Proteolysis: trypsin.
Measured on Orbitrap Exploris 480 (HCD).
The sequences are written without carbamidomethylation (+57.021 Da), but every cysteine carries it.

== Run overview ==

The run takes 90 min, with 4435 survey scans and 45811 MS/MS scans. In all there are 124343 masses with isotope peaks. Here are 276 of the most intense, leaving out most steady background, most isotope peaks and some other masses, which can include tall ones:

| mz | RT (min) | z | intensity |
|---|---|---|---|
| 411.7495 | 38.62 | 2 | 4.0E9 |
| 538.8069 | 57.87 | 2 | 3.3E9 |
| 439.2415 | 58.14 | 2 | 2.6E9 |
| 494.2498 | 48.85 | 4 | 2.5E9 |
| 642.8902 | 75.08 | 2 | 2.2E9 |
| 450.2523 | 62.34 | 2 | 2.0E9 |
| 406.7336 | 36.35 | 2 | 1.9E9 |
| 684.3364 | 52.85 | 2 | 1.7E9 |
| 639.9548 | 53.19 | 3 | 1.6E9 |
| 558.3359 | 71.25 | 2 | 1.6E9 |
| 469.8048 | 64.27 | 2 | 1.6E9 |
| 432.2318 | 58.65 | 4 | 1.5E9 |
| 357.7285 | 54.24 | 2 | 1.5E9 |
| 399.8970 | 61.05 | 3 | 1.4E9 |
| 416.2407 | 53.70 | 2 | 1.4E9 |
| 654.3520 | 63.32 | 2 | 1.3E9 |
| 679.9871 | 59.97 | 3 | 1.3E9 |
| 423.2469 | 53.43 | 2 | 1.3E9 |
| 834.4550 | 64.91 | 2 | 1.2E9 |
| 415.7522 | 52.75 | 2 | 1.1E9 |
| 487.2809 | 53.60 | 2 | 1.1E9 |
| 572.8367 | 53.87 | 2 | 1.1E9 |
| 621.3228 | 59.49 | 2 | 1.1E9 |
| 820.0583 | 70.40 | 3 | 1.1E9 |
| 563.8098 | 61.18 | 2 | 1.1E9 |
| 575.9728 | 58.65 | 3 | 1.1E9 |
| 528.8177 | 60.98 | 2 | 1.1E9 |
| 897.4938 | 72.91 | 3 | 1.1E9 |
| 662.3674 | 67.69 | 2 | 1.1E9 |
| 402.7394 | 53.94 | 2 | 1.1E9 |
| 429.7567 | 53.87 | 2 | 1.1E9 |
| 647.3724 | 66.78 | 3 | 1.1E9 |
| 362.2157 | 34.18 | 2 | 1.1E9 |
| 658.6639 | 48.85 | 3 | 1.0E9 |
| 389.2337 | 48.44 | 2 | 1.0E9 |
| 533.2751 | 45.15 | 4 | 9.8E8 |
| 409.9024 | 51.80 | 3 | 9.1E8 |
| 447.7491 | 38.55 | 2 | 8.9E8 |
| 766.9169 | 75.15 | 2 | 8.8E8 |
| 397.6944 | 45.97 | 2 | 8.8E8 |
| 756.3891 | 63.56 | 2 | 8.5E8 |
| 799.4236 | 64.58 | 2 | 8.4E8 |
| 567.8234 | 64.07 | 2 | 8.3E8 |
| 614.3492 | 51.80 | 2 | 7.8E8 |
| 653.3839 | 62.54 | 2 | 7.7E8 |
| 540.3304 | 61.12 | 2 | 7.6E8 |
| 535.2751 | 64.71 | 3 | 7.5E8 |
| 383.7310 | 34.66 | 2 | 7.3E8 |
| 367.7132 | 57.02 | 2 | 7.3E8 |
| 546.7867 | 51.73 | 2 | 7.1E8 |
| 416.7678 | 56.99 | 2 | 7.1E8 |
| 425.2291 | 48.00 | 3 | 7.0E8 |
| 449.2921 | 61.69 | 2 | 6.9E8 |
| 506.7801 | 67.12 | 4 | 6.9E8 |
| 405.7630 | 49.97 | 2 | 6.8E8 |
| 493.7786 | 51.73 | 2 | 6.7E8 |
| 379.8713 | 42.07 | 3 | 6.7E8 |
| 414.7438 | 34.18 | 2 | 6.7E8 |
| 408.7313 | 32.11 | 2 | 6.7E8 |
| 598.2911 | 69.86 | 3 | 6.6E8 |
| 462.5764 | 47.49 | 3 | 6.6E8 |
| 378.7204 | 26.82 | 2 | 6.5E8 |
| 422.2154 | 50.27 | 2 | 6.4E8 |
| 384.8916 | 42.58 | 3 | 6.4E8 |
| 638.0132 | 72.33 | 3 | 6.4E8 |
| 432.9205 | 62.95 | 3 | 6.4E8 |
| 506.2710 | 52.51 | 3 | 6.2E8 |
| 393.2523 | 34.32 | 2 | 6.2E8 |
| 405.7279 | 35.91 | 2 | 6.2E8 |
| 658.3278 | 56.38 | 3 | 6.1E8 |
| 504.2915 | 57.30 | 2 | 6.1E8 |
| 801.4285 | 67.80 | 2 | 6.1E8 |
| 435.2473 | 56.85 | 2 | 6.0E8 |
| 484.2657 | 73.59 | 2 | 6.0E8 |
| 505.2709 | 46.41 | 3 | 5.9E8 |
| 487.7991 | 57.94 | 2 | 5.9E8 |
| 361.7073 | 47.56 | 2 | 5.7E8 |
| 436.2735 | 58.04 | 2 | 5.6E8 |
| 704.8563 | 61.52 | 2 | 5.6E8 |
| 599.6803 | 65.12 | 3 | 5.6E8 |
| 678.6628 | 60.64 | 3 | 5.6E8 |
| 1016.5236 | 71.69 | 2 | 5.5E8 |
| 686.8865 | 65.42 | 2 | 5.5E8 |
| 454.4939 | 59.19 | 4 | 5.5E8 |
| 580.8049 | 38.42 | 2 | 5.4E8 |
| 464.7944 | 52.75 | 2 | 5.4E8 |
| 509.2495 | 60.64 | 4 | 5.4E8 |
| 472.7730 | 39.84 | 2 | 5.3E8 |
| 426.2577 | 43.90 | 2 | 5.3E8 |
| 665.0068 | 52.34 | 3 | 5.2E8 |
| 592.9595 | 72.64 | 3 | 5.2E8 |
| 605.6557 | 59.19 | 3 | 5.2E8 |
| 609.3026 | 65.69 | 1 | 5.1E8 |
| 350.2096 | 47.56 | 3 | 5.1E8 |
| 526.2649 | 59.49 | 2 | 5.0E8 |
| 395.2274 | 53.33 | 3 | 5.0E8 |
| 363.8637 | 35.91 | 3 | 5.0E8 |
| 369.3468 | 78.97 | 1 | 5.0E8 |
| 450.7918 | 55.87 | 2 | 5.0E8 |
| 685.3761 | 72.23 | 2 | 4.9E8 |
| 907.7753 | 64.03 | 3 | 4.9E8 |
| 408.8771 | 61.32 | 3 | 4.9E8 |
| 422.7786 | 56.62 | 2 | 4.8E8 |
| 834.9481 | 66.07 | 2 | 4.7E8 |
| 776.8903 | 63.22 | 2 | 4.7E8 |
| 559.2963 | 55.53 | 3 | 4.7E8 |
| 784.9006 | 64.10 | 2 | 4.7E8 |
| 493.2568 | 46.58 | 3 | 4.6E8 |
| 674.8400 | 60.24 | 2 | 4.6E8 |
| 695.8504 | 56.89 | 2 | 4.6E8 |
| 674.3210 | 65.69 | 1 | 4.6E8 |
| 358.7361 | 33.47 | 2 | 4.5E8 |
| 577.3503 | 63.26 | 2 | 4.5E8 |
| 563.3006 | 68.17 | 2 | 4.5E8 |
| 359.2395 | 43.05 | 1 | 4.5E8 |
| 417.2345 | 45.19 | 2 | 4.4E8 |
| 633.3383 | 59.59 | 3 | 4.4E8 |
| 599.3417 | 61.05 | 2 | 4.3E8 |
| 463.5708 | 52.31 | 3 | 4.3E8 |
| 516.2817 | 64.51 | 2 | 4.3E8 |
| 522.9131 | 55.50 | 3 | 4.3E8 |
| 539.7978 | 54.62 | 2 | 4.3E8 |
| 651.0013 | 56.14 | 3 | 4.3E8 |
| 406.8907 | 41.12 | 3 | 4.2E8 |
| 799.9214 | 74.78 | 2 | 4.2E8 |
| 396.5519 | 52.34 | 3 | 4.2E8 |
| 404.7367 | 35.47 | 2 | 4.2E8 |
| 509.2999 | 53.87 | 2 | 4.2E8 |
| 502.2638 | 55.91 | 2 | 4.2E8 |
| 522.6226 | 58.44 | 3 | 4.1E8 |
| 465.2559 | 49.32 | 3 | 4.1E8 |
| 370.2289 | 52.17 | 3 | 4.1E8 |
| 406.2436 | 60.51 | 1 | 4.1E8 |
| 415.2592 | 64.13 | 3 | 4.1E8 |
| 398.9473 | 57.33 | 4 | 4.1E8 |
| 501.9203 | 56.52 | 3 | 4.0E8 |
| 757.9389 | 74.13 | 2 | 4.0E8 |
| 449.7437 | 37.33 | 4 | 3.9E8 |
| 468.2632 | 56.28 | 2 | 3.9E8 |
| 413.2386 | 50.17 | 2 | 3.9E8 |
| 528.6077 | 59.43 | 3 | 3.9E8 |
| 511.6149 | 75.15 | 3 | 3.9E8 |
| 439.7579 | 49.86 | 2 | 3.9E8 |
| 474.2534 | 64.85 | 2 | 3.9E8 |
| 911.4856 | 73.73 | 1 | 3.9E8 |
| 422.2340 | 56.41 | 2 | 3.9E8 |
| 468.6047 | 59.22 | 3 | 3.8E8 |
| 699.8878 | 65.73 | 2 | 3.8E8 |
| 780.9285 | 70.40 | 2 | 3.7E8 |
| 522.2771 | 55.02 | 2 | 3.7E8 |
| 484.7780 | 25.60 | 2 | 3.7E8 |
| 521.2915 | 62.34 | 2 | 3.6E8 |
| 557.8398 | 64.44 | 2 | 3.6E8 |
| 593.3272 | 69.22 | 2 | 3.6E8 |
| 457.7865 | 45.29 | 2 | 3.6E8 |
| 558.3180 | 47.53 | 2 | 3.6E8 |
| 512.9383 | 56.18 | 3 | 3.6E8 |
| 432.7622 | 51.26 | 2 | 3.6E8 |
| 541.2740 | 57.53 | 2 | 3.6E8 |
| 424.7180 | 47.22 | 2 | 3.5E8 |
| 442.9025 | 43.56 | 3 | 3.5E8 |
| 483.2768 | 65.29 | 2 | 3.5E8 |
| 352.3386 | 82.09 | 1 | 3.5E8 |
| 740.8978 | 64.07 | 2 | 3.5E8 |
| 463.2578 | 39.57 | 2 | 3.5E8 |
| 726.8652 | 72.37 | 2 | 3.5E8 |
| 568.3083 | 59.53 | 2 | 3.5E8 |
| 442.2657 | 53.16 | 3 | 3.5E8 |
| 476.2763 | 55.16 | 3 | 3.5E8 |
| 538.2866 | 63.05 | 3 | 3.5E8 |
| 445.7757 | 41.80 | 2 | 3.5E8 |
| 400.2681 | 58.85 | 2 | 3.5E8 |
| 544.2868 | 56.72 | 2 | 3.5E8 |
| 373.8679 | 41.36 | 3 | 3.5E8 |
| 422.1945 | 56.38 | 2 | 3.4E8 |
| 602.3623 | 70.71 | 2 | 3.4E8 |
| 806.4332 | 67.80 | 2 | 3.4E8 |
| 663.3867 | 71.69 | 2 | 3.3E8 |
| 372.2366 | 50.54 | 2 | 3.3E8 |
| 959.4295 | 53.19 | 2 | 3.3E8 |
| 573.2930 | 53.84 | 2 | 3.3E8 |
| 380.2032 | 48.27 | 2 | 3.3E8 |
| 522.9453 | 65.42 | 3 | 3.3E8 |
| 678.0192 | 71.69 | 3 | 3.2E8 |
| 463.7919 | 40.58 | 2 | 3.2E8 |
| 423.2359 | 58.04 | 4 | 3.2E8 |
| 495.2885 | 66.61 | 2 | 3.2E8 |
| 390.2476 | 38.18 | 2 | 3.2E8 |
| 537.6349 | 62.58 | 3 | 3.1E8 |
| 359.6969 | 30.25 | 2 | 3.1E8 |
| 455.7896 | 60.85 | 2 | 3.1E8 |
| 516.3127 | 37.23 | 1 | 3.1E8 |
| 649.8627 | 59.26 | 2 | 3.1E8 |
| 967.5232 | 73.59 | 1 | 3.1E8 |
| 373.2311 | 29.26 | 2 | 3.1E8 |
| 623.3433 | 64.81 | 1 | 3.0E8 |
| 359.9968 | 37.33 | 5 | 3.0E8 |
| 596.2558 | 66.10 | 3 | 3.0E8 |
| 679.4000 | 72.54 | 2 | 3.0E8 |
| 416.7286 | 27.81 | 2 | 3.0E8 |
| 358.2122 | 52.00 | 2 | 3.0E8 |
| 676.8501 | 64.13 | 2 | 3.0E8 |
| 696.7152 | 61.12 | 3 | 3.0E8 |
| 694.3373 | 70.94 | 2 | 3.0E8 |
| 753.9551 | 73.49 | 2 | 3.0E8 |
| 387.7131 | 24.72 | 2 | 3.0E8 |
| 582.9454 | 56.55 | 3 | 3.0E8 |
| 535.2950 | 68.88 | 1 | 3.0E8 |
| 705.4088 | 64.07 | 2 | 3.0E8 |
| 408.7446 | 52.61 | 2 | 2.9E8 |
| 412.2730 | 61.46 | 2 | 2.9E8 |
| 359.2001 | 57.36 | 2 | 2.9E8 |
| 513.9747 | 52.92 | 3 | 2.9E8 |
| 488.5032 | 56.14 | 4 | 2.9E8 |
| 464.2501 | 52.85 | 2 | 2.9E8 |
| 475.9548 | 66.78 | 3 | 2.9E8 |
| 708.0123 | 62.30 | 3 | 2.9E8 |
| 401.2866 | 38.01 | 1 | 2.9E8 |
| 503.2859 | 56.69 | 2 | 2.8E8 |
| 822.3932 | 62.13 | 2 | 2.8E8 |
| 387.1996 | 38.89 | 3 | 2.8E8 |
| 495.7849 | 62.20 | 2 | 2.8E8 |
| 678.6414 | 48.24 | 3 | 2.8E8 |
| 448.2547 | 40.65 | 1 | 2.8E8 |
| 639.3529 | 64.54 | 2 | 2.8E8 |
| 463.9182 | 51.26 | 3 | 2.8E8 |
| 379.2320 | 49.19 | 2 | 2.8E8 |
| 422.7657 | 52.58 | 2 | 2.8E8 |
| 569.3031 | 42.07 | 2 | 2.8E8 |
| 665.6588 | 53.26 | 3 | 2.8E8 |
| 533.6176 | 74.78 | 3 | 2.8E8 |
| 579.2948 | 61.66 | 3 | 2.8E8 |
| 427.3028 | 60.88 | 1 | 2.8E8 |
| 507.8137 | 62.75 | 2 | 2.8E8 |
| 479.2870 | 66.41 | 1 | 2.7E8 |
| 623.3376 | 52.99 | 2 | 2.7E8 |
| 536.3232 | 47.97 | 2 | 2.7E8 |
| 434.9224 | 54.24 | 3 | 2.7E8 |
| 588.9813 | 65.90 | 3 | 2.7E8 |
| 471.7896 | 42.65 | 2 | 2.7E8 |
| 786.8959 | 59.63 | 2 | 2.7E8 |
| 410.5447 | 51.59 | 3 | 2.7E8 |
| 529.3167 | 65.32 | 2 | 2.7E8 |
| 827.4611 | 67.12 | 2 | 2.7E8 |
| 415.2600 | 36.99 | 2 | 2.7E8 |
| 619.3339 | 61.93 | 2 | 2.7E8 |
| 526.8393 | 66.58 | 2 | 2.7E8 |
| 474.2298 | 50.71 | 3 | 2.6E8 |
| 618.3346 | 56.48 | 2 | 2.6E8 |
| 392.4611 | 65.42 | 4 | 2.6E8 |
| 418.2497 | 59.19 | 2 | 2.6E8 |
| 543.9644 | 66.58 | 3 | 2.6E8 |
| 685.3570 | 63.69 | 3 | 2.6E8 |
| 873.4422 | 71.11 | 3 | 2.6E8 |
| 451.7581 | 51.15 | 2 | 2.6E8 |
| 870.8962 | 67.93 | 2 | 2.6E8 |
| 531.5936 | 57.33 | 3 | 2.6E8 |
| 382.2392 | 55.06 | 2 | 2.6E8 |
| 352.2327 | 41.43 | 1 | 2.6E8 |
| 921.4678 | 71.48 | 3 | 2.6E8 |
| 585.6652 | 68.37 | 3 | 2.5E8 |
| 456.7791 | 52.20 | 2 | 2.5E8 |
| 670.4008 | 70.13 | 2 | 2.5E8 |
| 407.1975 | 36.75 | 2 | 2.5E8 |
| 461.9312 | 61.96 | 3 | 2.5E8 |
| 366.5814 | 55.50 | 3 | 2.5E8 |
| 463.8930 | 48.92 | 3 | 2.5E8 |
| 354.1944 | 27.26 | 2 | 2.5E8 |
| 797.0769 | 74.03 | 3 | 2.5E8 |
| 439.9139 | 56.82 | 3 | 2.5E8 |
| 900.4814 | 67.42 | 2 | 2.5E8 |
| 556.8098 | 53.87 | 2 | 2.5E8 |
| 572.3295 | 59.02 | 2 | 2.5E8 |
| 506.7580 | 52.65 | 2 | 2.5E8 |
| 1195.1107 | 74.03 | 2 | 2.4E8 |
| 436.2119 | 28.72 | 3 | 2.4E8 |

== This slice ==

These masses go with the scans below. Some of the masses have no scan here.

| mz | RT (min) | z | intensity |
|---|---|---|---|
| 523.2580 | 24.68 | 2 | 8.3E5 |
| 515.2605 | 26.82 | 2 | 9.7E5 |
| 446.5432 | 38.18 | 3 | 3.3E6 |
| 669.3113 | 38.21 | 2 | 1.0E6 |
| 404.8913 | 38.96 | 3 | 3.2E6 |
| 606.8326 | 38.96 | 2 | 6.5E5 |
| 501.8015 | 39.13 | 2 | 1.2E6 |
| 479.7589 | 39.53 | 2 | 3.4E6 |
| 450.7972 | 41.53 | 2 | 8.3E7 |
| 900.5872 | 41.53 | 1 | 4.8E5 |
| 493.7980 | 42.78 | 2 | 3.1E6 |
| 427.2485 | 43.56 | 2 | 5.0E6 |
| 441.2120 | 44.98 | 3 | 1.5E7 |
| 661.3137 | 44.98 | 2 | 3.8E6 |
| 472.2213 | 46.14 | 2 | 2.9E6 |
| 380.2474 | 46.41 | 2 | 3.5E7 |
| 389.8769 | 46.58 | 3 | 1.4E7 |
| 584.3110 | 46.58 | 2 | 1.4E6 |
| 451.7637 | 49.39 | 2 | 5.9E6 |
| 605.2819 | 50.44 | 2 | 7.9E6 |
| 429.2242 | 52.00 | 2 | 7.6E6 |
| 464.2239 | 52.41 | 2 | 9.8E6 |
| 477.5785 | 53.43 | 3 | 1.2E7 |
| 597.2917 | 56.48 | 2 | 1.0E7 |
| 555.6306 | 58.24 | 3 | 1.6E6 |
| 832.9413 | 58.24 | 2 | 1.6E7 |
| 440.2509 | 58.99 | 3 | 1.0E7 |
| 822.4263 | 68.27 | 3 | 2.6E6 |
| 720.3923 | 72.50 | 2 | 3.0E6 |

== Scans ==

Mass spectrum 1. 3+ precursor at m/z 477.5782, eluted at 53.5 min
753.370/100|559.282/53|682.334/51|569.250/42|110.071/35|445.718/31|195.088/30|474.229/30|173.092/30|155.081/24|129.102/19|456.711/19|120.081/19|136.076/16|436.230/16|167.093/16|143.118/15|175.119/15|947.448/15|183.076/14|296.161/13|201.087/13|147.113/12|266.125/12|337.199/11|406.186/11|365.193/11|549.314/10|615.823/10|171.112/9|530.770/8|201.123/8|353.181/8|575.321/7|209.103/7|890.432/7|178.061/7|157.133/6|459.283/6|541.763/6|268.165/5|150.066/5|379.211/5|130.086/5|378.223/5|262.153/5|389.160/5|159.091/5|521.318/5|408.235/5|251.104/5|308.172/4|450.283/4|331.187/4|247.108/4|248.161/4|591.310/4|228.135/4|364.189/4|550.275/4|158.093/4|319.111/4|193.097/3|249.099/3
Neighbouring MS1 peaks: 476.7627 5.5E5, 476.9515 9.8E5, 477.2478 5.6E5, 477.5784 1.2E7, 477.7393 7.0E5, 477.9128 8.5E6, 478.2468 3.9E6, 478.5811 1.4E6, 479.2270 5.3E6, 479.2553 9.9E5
Possible peptides:
- EALGLGHAIYCAR, 0.99
Interpreted peaks: y6 = 753.37, y10^2+ = 559.28, y5 = 682.33, y4 = 569.25, imm H = 110.07, y7^2+ = 445.72, int GH = 195.09, y8^2+ = 474.23, a2 = 173.09, imm Y = 136.08, int GH-28 = 167.09, int LG-28 = 143.12, y1 = 175.12, y8 = 947.45, b2-18 = 183.08, b3-18 = 296.16, b2 = 201.09, int GHA = 266.13, y3 = 406.19, int GLGH = 365.19, y11^2+ = 615.82, int LG = 171.11, y9^2+ = 530.77, b4-18 = 353.18, int HA = 209.10, y7 = 890.43, int LGHA = 379.21, y3-17 = 389.16, int LGH = 308.17, int GLG = 228.14, y1-17 = 158.09

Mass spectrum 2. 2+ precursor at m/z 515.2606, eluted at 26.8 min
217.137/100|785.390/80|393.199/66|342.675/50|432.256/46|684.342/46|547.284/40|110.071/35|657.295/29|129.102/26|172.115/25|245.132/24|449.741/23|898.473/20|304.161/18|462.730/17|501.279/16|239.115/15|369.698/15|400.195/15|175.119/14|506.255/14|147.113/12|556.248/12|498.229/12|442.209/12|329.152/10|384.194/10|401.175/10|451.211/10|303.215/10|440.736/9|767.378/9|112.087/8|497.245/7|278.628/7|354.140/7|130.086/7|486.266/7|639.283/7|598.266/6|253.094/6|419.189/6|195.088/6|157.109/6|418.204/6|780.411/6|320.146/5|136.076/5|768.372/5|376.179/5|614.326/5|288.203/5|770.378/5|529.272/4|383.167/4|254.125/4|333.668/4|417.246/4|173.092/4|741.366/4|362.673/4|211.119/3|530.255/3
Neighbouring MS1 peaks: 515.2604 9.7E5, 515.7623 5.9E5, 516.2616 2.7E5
Possible peptides:
- MLTHDERK, 0.99
Interpreted peaks: a2 = 217.14, y6 = 785.39, y6^2+ = 393.20, y5^2+ = 342.68, y3 = 432.26, y5 = 684.34, y4 = 547.28, imm H = 110.07, y1-18 = 129.10, b2 = 245.13, y7^2+ = 449.74, y7 = 898.47, int TH = 239.12, precursor-18^2+ = 506.26, y1 = 147.11, b7^2+ = 442.21, y6-18^2+ = 384.19, int DER = 401.18, y2 = 303.22, y7-18^2+ = 440.74, y6-18 = 767.38, imm R-17 = 112.09, int THD = 354.14, y1-17 = 130.09, b5 = 598.27, int HD = 253.09, y4-18 = 529.27, int DER-18 = 383.17, y5-18^2+ = 333.67, int TH-28 = 211.12, y4-17 = 530.26

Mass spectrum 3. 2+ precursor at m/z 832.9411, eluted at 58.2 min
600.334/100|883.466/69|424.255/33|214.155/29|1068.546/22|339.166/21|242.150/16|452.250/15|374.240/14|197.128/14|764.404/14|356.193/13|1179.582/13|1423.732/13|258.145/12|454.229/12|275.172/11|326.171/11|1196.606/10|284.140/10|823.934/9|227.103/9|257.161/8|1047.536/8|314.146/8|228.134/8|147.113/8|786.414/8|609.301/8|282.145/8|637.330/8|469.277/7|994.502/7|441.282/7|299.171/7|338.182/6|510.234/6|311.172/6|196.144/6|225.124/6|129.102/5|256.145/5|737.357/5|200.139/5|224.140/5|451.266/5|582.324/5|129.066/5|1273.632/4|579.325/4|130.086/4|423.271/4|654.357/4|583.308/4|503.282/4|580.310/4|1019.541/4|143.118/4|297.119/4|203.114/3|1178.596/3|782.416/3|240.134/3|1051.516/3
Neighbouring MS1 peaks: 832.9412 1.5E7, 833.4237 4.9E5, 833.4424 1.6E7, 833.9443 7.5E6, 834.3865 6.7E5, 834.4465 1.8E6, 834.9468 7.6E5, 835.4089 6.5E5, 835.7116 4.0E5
Possible peptides:
- QLGGIQGQPWPEVQK, 0.99
Interpreted peaks: y5 = 600.33, y7 = 883.47, a2 = 214.16, y9 = 1068.55, b4-17 = 339.17, b2 = 242.15, b5-17 = 452.25, y3 = 374.24, b8-18 = 764.40, b4 = 356.19, y10-17 = 1179.58, y13 = 1423.73, y2-17 = 258.15, int PEVQ = 454.23, y2 = 275.17, int PEV = 326.17, y10 = 1196.61, int PW = 284.14, precursor-18^2+ = 823.93, int PE = 227.10, y2-18 = 257.16, b10-18 = 1047.54, int QGQ = 314.15, int VQ = 228.13, y1 = 147.11, y6 = 786.41, int PWPEV = 609.30, b3-17 = 282.15, b7-17 = 637.33, b5 = 469.28, y8-17 = 994.50, a5 = 441.28, b3 = 299.17, b4-18 = 338.18, int PWPE = 510.23, b2-17 = 225.12, y1-18 = 129.10, int PW-28 = 256.15, int PWPEVQ = 737.36, int VQ-28 = 200.14, b2-18 = 224.14, b5-18 = 451.27, y5-18 = 582.32, b12-18 = 1273.63, b6-18 = 579.33, y1-17 = 130.09, b7 = 654.36, y5-17 = 583.31, y4 = 503.28, b6-17 = 580.31, y10-18 = 1178.60, b8 = 782.42, y9-17 = 1051.52

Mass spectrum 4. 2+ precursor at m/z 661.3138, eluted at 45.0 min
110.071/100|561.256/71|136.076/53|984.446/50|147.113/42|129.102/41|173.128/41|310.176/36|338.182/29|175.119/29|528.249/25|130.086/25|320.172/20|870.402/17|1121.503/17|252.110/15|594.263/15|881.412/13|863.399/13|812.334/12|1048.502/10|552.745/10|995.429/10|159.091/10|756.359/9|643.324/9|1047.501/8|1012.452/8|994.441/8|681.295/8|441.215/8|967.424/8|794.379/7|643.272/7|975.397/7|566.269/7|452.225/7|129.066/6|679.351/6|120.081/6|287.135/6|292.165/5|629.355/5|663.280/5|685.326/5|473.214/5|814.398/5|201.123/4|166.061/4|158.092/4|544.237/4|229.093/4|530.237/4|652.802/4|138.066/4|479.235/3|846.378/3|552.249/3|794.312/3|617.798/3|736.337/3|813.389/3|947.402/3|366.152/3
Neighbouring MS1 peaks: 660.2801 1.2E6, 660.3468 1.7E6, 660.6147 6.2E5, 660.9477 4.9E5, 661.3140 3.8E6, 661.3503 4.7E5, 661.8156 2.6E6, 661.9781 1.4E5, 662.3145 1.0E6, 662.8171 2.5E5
Possible peptides:
- SIHNNLDSMYK, 0.99
Interpreted peaks: imm H = 110.07, y9^2+ = 561.26, imm Y = 136.08, y8 = 984.45, y1 = 147.11, y1-18 = 129.10, a2 = 173.13, y2 = 310.18, b3 = 338.18, y4 = 528.25, y1-17 = 130.09, b3-18 = 320.17, y7 = 870.40, y9 = 1121.50, int HN = 252.11, b8 = 881.41, b8-18 = 863.40, y9-17^2+ = 552.75, b9-17 = 995.43, y6 = 756.36, b9 = 1012.45, b9-18 = 994.44, y3 = 441.22, y8-17 = 967.42, b7 = 794.38, y5 = 643.27, b5 = 566.27, b4 = 452.23, b6 = 679.35, y2-18 = 292.17, b2 = 201.12, int NN = 229.09, precursor-17^2+ = 652.80, int IHNN = 479.24, y9-18^2+ = 552.25, y10^2+ = 617.80, int HNN = 366.15

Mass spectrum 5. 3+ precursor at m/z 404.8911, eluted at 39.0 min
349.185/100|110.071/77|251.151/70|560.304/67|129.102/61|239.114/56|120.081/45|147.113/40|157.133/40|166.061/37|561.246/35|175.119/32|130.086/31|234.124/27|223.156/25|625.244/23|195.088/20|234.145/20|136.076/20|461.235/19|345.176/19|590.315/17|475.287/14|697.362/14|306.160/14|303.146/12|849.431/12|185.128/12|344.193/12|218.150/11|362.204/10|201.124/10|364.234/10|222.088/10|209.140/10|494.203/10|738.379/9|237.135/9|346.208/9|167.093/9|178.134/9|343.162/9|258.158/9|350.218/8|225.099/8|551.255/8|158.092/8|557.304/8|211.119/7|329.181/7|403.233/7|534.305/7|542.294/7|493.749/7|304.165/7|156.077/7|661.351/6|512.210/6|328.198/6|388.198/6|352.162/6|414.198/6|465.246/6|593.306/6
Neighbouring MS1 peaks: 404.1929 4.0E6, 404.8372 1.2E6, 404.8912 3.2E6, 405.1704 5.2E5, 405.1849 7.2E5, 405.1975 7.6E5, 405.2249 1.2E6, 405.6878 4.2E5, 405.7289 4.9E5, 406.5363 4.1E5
Possible peptides:
- ILHSTADLQSK, 0.99
Interpreted peaks: imm H = 110.07, y1-18 = 129.10, y1 = 147.11, y1-17 = 130.09, y2 = 234.15, y3-17 = 345.18, y5 = 590.32, y4 = 475.29, y8 = 849.43, y3-18 = 344.19, y3 = 362.20, b3 = 364.23, b7 = 738.38, int LQS = 329.18, b5-18 = 534.31, y9^2+ = 493.75, y6 = 661.35

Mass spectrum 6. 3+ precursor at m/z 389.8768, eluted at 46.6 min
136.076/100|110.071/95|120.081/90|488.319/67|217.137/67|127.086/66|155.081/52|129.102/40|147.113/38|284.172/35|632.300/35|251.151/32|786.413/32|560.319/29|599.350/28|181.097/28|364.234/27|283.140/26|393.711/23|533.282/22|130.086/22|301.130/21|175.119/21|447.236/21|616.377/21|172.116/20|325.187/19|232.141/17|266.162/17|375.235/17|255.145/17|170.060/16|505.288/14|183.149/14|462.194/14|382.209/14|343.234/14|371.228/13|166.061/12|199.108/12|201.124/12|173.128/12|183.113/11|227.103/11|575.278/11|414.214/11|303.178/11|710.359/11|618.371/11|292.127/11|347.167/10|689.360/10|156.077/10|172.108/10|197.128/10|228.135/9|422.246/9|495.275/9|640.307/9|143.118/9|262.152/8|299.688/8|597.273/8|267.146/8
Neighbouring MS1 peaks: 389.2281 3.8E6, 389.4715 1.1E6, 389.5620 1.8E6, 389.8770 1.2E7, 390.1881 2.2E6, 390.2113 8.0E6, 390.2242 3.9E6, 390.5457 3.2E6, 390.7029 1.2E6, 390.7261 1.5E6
Possible peptides:
- GPINPELYHK, 0.99
Interpreted peaks: imm Y = 136.08, imm H = 110.07, a2 = 127.09, b2 = 155.08, y1-18 = 129.10, y1 = 147.11, y2 = 284.17, y6 = 786.41, y4 = 560.32, y6^2+ = 393.71, y1-17 = 130.09, y3 = 447.24, int PIN = 325.19, y2-18 = 266.16, b4 = 382.21, int LYH = 414.21, y5 = 689.36, int PELYH = 640.31, y2-17 = 267.15

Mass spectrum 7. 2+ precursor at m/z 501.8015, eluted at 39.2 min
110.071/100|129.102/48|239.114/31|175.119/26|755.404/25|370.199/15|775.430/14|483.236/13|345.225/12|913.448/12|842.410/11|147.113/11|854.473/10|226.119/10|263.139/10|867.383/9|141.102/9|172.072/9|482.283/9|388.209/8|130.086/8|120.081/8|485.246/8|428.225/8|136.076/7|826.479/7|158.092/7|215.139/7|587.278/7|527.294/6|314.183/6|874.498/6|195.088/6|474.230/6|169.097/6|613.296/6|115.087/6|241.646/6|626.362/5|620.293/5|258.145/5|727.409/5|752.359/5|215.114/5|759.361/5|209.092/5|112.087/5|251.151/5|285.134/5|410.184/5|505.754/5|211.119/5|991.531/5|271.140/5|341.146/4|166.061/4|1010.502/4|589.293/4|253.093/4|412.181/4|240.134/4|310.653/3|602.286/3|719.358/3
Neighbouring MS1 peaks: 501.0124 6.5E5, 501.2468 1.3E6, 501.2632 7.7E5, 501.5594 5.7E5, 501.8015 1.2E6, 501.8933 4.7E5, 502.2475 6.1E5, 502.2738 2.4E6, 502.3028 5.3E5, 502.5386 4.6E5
Possible peptides:
- KVTIEGTVR, 0.75
- anything else, 0.25
Interpreted peaks: y1 = 175.12, y7 = 775.43, y1-17 = 158.09, y8 = 874.50, imm R-17 = 112.09

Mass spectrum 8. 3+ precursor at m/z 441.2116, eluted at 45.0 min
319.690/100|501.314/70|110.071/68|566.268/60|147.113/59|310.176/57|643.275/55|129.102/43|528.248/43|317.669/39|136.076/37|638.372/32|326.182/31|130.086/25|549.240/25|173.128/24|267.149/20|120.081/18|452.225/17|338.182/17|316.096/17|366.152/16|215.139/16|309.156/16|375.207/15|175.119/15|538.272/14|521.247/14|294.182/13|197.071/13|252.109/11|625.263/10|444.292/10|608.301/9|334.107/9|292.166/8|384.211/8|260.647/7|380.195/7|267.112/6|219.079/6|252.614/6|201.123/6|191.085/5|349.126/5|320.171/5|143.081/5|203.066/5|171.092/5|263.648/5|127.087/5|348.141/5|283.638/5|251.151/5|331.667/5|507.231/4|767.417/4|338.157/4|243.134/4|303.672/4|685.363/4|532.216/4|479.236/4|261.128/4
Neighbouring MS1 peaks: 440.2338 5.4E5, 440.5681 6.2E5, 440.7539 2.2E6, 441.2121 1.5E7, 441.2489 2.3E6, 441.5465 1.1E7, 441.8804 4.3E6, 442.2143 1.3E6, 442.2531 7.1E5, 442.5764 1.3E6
The same neutral mass as scan 4, at another charge and at about the same time. Shared peaks include that scan's b2, b3, b4, b5, y1, y2, y4 and y5.
Possible peptides:
- SIHNNLDSMYK, 0.99
Interpreted peaks: imm H = 110.07, b5 = 566.27, y1 = 147.11, y2 = 310.18, y5 = 643.28, y1-18 = 129.10, y4 = 528.25, imm Y = 136.08, y1-17 = 130.09, b5-17 = 549.24, a2 = 173.13, b4 = 452.23, b3 = 338.18, int DSM-18 = 316.10, int HNN = 366.15, a5 = 538.27, int HN = 252.11, y5-18 = 625.26, int DSM = 334.11, y2-18 = 292.17, int SM = 219.08, b2 = 201.12, int SM-28 = 191.09, b3-18 = 320.17, int DS = 203.07, b5^2+ = 283.64, int IH = 251.15, b6-17^2+ = 331.67, int IHNN = 479.24

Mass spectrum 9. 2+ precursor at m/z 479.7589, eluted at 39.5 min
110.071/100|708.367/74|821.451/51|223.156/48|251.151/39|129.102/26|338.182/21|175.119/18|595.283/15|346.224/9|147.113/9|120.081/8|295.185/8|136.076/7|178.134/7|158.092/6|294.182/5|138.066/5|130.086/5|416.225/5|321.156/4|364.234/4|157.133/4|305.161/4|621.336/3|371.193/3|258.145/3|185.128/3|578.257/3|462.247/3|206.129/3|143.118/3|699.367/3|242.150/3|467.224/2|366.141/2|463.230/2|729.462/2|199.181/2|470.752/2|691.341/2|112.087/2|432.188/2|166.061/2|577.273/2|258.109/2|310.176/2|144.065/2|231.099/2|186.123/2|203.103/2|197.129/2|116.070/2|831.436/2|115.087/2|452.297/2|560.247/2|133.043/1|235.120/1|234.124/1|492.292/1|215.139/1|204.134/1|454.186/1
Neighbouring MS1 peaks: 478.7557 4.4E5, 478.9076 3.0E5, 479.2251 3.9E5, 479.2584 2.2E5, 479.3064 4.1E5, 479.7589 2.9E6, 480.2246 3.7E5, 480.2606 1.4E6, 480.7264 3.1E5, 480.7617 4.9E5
Possible peptides:
- HLIQEYR, 0.99
Interpreted peaks: imm H = 110.07, y5 = 708.37, y6 = 821.45, a2 = 223.16, b2 = 251.15, y2 = 338.18, y1 = 175.12, y4 = 595.28, b3-18 = 346.22, imm Y = 136.08, y1-17 = 158.09, y2-17 = 321.16, b3 = 364.23, b5 = 621.34, int IQE = 371.19, y4-17 = 578.26, int IQ = 242.15, y3 = 467.22, precursor-18^2+ = 470.75, y5-17 = 691.34, imm R-17 = 112.09, y4-18 = 577.27, int QE = 258.11, b4 = 492.29

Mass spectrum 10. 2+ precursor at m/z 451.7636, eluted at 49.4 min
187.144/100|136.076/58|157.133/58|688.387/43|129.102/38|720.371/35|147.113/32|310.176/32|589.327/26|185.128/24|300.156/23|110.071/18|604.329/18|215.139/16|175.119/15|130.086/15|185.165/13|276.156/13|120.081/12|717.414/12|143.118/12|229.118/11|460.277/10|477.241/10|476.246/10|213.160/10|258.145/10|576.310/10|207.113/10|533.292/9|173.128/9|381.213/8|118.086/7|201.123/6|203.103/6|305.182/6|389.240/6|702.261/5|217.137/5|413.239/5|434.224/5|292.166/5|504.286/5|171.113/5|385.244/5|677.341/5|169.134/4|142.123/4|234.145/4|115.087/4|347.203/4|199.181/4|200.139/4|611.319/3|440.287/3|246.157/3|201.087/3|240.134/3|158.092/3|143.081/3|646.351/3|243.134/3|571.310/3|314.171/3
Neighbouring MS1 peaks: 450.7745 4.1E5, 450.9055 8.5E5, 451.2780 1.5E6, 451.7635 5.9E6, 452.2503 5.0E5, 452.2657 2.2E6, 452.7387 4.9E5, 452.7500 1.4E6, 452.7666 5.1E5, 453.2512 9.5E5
Possible peptides:
- TIVEAIEK, 0.95
Interpreted peaks: a2 = 187.14, y6 = 688.39, y1-18 = 129.10, y1 = 147.11, int VEA = 300.16, b2 = 215.14, y1-17 = 130.09, y2 = 276.16, y4 = 460.28, y2-18 = 258.15, y3 = 389.24, int IVEA = 413.24, y5-18 = 571.31, int EAI = 314.17

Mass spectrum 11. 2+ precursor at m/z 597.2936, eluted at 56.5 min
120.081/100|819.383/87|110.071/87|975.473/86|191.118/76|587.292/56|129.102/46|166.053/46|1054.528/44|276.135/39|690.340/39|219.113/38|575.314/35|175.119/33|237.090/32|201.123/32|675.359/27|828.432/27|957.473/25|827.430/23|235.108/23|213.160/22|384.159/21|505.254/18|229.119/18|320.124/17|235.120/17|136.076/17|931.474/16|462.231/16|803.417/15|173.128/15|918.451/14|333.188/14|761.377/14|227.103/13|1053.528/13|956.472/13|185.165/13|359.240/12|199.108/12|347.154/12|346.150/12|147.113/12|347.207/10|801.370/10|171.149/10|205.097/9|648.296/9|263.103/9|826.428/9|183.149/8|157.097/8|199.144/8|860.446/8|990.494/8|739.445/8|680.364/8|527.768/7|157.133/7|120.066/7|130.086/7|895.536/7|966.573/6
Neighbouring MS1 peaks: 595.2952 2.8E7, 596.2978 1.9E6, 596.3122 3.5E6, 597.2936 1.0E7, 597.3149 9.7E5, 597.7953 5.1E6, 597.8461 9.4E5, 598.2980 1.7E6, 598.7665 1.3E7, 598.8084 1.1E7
Possible peptides:
- DFGAQGIGLCR, 0.90
Interpreted peaks: imm F = 120.08, y1 = 175.12, y6 = 675.36, a2 = 235.11, y4 = 505.25, b3 = 320.12, y9 = 931.47, y7 = 803.42, b2 = 263.10

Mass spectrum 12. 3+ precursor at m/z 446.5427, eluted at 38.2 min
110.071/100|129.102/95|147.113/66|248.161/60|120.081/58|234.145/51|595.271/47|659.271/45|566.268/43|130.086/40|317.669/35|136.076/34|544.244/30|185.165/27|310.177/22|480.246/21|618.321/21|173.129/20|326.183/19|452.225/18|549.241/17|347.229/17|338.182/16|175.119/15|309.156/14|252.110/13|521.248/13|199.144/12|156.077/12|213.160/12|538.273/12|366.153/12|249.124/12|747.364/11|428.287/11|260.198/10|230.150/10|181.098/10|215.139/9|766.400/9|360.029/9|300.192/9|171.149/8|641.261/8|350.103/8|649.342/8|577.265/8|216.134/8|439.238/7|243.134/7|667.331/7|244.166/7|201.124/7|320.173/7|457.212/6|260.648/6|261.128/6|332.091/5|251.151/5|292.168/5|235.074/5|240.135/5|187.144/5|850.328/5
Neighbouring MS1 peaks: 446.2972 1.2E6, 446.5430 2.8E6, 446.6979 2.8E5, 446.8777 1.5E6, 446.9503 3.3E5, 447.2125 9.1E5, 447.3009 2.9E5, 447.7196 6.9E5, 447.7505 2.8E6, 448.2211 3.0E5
Relative to scan 4, this peptide measures about 15.99 Da heavier. Recurring here: scan 4's b2, b3, b4, b5, y1 and y2. Moved by the same mass: scan 4's y3 to 457.21, y4 to 544.24, y5 to 659.27.
Possible peptides:
- SIHNNLDSM[Oxidation]YK, 0.99
Interpreted peaks: imm H = 110.07, y1-18 = 129.10, y1 = 147.11, y5-64 = 595.27, y5 = 659.27, b5 = 566.27, y1-17 = 130.09, imm Y = 136.08, y4 = 544.24, y2 = 310.18, y4-64 = 480.25, a2 = 173.13, b4 = 452.23, b5-17 = 549.24, b3 = 338.18, a5 = 538.27, int HNN = 366.15, y5-18 = 641.26, int DSM[Oxidation] = 350.10, b2 = 201.12, b3-18 = 320.17, y3 = 457.21, int DSM[Oxidation]-18 = 332.09, y2-18 = 292.17

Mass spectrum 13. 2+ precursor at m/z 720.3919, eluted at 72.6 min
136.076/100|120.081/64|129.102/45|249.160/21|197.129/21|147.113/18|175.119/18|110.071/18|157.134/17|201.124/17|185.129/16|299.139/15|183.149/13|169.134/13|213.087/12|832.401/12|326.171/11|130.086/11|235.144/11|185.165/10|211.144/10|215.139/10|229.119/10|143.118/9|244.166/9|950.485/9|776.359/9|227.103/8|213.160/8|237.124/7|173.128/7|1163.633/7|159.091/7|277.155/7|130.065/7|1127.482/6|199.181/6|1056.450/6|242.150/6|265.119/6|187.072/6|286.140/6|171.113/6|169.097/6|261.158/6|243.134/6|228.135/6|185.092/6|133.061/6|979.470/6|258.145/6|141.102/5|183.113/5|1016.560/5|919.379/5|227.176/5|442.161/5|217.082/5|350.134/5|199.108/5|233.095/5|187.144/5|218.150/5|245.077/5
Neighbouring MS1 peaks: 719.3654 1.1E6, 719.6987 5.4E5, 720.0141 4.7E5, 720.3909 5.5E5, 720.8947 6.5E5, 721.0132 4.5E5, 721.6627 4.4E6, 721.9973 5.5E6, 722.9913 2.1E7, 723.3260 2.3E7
Possible peptides:
- IYFDELSALIQK, 0.55
- anything else, 0.45
Interpreted peaks: imm Y = 136.08, imm F = 120.08, y1-18 = 129.10, a2 = 249.16, y1 = 147.11, y1-17 = 130.09, y10 = 1163.63, b2 = 277.16, y2-17 = 258.15, y9 = 1016.56

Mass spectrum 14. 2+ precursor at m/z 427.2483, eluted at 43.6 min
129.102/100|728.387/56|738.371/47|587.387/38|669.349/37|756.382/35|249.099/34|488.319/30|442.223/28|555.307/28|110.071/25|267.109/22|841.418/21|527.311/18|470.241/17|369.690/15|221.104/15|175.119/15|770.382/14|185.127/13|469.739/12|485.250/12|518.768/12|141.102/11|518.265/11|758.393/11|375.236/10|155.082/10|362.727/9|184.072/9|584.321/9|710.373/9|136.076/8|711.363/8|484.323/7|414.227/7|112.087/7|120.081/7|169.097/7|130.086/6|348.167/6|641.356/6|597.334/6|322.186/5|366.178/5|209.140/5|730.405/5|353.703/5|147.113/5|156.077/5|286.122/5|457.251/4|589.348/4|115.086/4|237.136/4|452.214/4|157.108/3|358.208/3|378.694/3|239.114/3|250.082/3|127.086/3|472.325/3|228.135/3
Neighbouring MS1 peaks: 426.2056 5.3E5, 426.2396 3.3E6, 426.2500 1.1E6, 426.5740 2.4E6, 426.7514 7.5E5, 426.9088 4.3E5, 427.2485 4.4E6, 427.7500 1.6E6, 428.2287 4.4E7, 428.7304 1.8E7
Possible peptides:
- EHVLSLR, 0.99
Interpreted peaks: y5 = 587.39, b2-18 = 249.10, y4 = 488.32, imm H = 110.07, b2 = 267.11, y1 = 175.12, y3 = 375.24, y6^2+ = 362.73, imm R-17 = 112.09, b3-18 = 348.17, b3 = 366.18, y1-18 = 157.11, y3-17 = 358.21, a2 = 239.11

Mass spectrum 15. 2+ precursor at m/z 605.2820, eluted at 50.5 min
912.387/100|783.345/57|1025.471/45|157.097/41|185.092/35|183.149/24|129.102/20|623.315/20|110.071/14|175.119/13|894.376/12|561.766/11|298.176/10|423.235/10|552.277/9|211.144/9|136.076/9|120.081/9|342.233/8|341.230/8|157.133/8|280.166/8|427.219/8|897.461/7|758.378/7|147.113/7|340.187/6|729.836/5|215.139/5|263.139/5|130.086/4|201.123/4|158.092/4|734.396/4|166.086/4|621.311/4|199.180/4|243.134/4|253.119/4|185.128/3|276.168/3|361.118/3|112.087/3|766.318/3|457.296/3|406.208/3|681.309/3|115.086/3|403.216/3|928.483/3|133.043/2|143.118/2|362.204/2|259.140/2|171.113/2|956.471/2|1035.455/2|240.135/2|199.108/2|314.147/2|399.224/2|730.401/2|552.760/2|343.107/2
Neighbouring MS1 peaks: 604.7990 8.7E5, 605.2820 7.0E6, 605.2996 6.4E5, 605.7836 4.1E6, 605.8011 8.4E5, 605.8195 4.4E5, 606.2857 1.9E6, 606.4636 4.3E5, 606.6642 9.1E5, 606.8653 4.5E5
Possible peptides:
- SPIECAEFTR, 0.99
Interpreted peaks: y7 = 912.39, y6 = 783.35, y8 = 1025.47, a2 = 157.10, b2 = 185.09, int PI-28 = 183.15, y5 = 623.32, y1 = 175.12, y7-18 = 894.38, y9^2+ = 561.77, b3 = 298.18, y3 = 423.24, y4 = 552.28, int PI = 211.14, imm F = 120.08, b3-18 = 280.17, b4 = 427.22, int PIE = 340.19, int IE-28 = 215.14, y1-17 = 158.09, int IE = 243.13, y2 = 276.17, int ECA = 361.12, imm R-17 = 112.09, y6-17 = 766.32, y3-17 = 406.21, imm C(cam) = 133.04, y2-17 = 259.14, a4 = 399.22, y9-18^2+ = 552.76, int ECA-18 = 343.11

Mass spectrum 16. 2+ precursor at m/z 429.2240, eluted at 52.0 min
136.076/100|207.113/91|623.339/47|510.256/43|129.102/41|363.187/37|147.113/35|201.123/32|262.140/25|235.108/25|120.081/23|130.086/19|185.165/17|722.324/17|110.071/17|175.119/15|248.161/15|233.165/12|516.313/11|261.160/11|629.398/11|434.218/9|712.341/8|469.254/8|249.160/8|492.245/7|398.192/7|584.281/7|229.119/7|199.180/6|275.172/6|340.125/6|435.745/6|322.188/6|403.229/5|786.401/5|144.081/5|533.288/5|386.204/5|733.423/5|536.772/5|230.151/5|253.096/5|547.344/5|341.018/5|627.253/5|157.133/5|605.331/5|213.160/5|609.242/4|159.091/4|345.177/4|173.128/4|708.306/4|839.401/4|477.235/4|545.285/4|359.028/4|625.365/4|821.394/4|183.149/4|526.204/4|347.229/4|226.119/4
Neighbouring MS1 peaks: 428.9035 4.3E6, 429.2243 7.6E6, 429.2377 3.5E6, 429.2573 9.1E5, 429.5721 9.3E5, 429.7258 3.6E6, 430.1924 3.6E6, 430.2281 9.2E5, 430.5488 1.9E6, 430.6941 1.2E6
Possible peptides:
- AYLFTDK, 0.99
Interpreted peaks: imm Y = 136.08, a2 = 207.11, y5 = 623.34, y4 = 510.26, y1-18 = 129.10, y3 = 363.19, y1 = 147.11, y2 = 262.14, b2 = 235.11, imm F = 120.08, y1-17 = 130.09, int LF-28 = 233.17, int LF = 261.16, y4-18 = 492.25, y6 = 786.40, y5-18 = 605.33, y3-18 = 345.18, int LFTD = 477.24
Probably co-isolated: VLSDHWTVVTK/3 at m/z 428.90, with b2 = 213.16, y2 = 248.16, y3 = 347.23, y5 = 547.34, y6 = 733.42, b7 = 839.40

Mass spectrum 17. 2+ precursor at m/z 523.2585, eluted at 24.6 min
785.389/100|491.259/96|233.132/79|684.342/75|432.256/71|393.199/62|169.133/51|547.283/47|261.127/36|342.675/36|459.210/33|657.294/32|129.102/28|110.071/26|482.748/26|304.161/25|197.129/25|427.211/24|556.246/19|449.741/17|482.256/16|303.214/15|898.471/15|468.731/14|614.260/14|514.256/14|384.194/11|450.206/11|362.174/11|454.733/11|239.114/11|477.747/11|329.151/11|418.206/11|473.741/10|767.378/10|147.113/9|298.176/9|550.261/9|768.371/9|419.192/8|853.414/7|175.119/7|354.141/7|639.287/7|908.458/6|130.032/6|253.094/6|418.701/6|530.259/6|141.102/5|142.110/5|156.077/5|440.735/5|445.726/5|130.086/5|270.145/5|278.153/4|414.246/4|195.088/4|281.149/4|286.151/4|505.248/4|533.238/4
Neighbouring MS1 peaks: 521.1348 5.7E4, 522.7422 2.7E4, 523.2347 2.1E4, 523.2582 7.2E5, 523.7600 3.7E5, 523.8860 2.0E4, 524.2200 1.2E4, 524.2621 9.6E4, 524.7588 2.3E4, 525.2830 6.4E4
Against scan 2, the neutral mass is about 16.00 Da heavier. Shared peaks include that scan's y3, y4, y5, y5^2+, y6, y6^2+, y7 and y7^2+. Shifted by that mass, divided by the ion's charge: that scan's b2 to 261.13, b5 to 614.26, b7^2+ to 450.21.
Possible peptides:
- M[Oxidation]LTHDERK, 0.99
Interpreted peaks: y6 = 785.39, precursor-64^2+ = 491.26, a2 = 233.13, y5 = 684.34, y3 = 432.26, y6^2+ = 393.20, y4 = 547.28, b2 = 261.13, y5^2+ = 342.68, y1-18 = 129.10, imm H = 110.07, b2-64 = 197.13, y7^2+ = 449.74, y2 = 303.21, y7 = 898.47, b5 = 614.26, precursor-18^2+ = 514.26, y6-18^2+ = 384.19, b7^2+ = 450.21, b3 = 362.17, int TH = 239.11, y6-18 = 767.38, y1 = 147.11, b3-64 = 298.18, b5-64 = 550.26, y6-17 = 768.37, int THD = 354.14, int HD = 253.09, y4-17 = 530.26, y7-18^2+ = 440.74, y1-17 = 130.09, y3-18 = 414.25, int ER = 286.15

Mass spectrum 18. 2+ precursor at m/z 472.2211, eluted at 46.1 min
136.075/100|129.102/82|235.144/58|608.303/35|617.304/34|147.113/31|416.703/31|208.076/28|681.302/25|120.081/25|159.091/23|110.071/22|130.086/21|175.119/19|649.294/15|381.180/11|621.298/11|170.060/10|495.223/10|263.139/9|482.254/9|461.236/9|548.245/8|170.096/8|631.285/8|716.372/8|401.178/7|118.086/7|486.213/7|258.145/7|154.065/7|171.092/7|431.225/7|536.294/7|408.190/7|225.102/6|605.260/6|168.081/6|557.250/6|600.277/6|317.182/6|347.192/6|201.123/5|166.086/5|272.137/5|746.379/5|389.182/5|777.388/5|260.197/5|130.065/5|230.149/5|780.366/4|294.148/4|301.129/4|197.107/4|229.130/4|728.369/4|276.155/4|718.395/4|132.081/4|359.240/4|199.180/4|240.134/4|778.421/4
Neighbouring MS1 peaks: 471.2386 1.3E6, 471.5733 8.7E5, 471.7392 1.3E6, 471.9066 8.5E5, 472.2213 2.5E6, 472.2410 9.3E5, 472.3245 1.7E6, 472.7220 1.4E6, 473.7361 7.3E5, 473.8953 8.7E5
Possible peptides:
- YVWNSM[Oxidation]K, 0.99
Interpreted peaks: imm Y = 136.08, y1-18 = 129.10, a2 = 235.14, y5-64 = 617.30, y1 = 147.11, y5 = 681.30, imm W = 159.09, y1-17 = 130.09, y3 = 381.18, y4 = 495.22, b2 = 263.14, y6-64 = 716.37, y4-64 = 431.23, y3-64 = 317.18, y2-64 = 230.15, y6 = 780.37, y2 = 294.15

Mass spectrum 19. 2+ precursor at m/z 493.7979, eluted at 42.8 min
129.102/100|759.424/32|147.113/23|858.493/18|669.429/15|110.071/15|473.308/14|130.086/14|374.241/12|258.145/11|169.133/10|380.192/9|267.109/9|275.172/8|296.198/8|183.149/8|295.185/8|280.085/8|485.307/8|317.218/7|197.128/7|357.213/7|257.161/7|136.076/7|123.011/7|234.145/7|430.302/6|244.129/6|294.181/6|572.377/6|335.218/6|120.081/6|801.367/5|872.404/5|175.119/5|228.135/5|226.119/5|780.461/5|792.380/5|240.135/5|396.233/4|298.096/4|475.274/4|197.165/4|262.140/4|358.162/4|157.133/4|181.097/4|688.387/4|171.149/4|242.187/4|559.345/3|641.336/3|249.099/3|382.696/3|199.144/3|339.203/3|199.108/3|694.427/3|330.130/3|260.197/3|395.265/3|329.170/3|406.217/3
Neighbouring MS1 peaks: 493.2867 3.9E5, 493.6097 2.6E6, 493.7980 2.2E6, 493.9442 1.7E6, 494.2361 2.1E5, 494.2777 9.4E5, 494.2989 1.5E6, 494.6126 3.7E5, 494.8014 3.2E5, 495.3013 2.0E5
Possible peptides:
- KVAEEIGLK, 0.99
Interpreted peaks: y1-18 = 129.10, y7 = 759.42, y1 = 147.11, y8 = 858.49, y1-17 = 130.09, y3 = 317.22, y4 = 430.30, y6 = 688.39, y2-18 = 242.19, y5 = 559.35, int AEE = 330.13, y2 = 260.20

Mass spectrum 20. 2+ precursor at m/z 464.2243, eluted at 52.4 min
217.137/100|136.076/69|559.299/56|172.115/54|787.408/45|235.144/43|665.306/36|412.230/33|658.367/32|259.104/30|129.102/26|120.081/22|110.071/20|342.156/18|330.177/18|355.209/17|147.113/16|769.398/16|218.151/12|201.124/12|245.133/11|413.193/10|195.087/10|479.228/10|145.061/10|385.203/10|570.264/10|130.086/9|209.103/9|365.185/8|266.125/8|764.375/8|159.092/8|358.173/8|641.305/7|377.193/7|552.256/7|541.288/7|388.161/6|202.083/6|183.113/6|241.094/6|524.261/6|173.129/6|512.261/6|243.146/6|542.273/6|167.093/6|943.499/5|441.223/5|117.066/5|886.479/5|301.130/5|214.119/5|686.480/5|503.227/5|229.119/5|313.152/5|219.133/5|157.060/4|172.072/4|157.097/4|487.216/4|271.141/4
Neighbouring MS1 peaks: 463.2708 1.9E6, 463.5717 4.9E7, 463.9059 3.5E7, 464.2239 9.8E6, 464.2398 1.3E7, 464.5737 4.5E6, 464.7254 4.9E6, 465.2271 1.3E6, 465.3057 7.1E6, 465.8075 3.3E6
Relative to scan 18, this peptide measures about 15.99 Da lighter. Shared peaks include that scan's y1. Shifted by that mass: that scan's y3 to 365.19, y4 to 479.23, y5 to 665.31, y6 to 764.38.
Possible peptides:
- YVWNSMK, 0.99
Interpreted peaks: imm Y = 136.08, a2 = 235.14, y5 = 665.31, y1-18 = 129.10, y1 = 147.11, y4 = 479.23, y1-17 = 130.09, y3 = 365.19, y6 = 764.38, imm W = 159.09, int WNS = 388.16
Probably co-isolated: MLSGGGVEVFGHAK/3 at m/z 463.57, with y2 = 218.15, b2 = 245.13, y3 = 355.21, y4 = 412.23, b6 = 503.23, y5 = 559.30, y6 = 658.37, y7 = 787.41, y8 = 886.48, y9 = 943.50

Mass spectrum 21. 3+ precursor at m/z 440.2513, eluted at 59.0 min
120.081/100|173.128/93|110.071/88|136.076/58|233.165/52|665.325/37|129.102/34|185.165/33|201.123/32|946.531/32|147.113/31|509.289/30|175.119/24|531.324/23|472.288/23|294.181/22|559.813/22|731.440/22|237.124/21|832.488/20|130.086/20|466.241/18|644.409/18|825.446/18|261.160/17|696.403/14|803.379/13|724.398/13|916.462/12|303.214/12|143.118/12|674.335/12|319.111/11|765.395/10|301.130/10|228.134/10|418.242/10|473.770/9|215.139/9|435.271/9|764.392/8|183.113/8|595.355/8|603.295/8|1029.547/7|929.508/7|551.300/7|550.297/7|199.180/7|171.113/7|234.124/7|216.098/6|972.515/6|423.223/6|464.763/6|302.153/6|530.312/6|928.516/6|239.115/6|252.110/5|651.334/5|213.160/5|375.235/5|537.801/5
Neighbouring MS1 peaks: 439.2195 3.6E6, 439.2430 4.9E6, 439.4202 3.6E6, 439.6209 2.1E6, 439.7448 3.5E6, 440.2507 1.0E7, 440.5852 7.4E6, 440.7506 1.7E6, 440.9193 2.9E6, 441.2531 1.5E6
Possible peptides:
- SLTPLRIDEFK, 0.99
Interpreted peaks: imm F = 120.08, a2 = 173.13, y1-18 = 129.10, b2 = 201.12, y1 = 147.11, y8^2+ = 509.29, y2 = 294.18, y9^2+ = 559.81, y1-17 = 130.09, int PLRIDE = 724.40, b2-18 = 183.11, int PLRID = 595.36, y9-17^2+ = 551.30, y3 = 423.22, y5 = 651.33

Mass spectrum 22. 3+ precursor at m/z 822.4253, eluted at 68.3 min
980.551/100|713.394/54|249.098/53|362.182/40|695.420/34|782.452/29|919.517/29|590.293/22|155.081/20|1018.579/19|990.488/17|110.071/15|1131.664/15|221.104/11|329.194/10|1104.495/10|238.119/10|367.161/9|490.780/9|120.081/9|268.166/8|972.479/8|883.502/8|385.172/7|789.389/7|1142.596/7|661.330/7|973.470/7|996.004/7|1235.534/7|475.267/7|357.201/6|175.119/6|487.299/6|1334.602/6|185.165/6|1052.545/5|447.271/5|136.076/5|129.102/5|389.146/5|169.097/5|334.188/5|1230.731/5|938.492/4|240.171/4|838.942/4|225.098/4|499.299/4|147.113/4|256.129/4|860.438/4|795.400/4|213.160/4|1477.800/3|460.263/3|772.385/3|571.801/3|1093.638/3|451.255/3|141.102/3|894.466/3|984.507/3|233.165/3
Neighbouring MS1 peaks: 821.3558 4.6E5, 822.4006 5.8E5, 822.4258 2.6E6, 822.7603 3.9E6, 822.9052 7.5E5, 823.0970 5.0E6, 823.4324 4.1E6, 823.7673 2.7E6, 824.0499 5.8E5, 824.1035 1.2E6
Possible peptides:
- [Gln->pyro-Glu]-QHLLDAQAEDMVIVHSPVGLPGR, 0.99
Interpreted peaks: b2 = 249.10, b3 = 362.18, y7 = 695.42, y8 = 782.45, y9 = 919.52, b5 = 590.29, int PG = 155.08, y10 = 1018.58, imm H = 110.07, y11 = 1131.66, a2 = 221.10, y3 = 329.19, b10 = 1104.50, int GLP = 268.17, b7 = 789.39, b6 = 661.33, y19^2+ = 996.00, b11 = 1235.53, b4 = 475.27, y1 = 175.12, b12 = 1334.60, int VI-28 = 185.17, y20^2+ = 1052.55, a4 = 447.27, a3 = 334.19, y12 = 1230.73, y18^2+ = 938.49, y16^2+ = 838.94, int HS = 225.10, y5 = 499.30, int VI = 213.16, y9^2+ = 460.26, y9-18^2+ = 451.26, y17-17^2+ = 894.47

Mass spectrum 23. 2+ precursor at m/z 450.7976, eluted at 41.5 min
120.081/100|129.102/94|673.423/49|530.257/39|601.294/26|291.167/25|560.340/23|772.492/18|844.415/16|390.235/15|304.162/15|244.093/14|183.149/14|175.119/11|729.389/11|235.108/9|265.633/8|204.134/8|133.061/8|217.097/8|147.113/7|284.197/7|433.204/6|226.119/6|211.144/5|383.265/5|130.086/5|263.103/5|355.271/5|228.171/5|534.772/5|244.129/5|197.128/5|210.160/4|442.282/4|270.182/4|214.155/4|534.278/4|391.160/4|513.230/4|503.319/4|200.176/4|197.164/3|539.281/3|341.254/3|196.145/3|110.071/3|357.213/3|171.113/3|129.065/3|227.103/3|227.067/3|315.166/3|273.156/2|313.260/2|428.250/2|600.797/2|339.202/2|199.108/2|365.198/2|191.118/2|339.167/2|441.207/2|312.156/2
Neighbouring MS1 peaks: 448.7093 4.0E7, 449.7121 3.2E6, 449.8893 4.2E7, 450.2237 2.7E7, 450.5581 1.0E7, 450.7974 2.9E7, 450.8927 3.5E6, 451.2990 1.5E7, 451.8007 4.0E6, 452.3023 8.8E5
Possible peptides:
- KVIGIVSGK, 0.99
Interpreted peaks: y1-18 = 129.10, y7 = 673.42, y3 = 291.17, y6 = 560.34, y8 = 772.49, y4 = 390.24, y2 = 204.13, y1 = 147.11, int IGI = 284.20, int VSG-18 = 226.12, b2-17 = 211.14, int VIGI = 383.27, y1-17 = 130.09, b2 = 228.17, int VSG = 244.13, b2-18 = 210.16, precursor-17^2+ = 442.28, int VIG = 270.18, y5 = 503.32, a2 = 200.18, b3 = 341.25, int GIVS = 357.21, y3-18 = 273.16, a3 = 313.26

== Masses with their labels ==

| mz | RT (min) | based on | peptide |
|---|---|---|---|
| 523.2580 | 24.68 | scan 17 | M[Oxidation]LTHDERK |
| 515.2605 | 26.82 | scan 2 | MLTHDERK |
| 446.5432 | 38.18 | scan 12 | SIHNNLDSM[Oxidation]YK |
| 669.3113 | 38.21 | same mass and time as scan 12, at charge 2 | SIHNNLDSM[Oxidation]YK |
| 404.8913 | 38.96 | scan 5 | ILHSTADLQSK |
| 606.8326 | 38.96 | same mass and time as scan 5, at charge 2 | ILHSTADLQSK |
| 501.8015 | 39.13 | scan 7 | KVTIEGTVR (uncertain) |
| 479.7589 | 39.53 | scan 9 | HLIQEYR |
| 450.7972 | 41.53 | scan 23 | KVIGIVSGK |
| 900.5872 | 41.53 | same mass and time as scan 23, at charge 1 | KVIGIVSGK |
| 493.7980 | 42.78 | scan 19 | KVAEEIGLK |
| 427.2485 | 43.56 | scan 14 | EHVLSLR |
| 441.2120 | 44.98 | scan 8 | SIHNNLDSMYK |
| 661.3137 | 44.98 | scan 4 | SIHNNLDSMYK |
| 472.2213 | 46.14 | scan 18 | YVWNSM[Oxidation]K |
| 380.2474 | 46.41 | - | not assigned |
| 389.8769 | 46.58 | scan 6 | GPINPELYHK |
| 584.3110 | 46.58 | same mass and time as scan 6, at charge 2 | GPINPELYHK |
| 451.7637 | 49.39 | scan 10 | TIVEAIEK |
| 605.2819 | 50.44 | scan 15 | SPIECAEFTR |
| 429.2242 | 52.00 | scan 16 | AYLFTDK |
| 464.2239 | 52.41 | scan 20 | YVWNSMK |
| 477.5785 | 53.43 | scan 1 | EALGLGHAIYCAR |
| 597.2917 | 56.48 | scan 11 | DFGAQGIGLCR |
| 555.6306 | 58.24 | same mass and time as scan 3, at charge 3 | QLGGIQGQPWPEVQK |
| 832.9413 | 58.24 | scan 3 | QLGGIQGQPWPEVQK |
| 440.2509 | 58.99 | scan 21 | SLTPLRIDEFK |
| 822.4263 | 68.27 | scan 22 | [Gln->pyro-Glu]-QHLLDAQAEDMVIVHSPVGLPGR |
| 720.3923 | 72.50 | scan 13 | IYFDELSALIQK (uncertain) |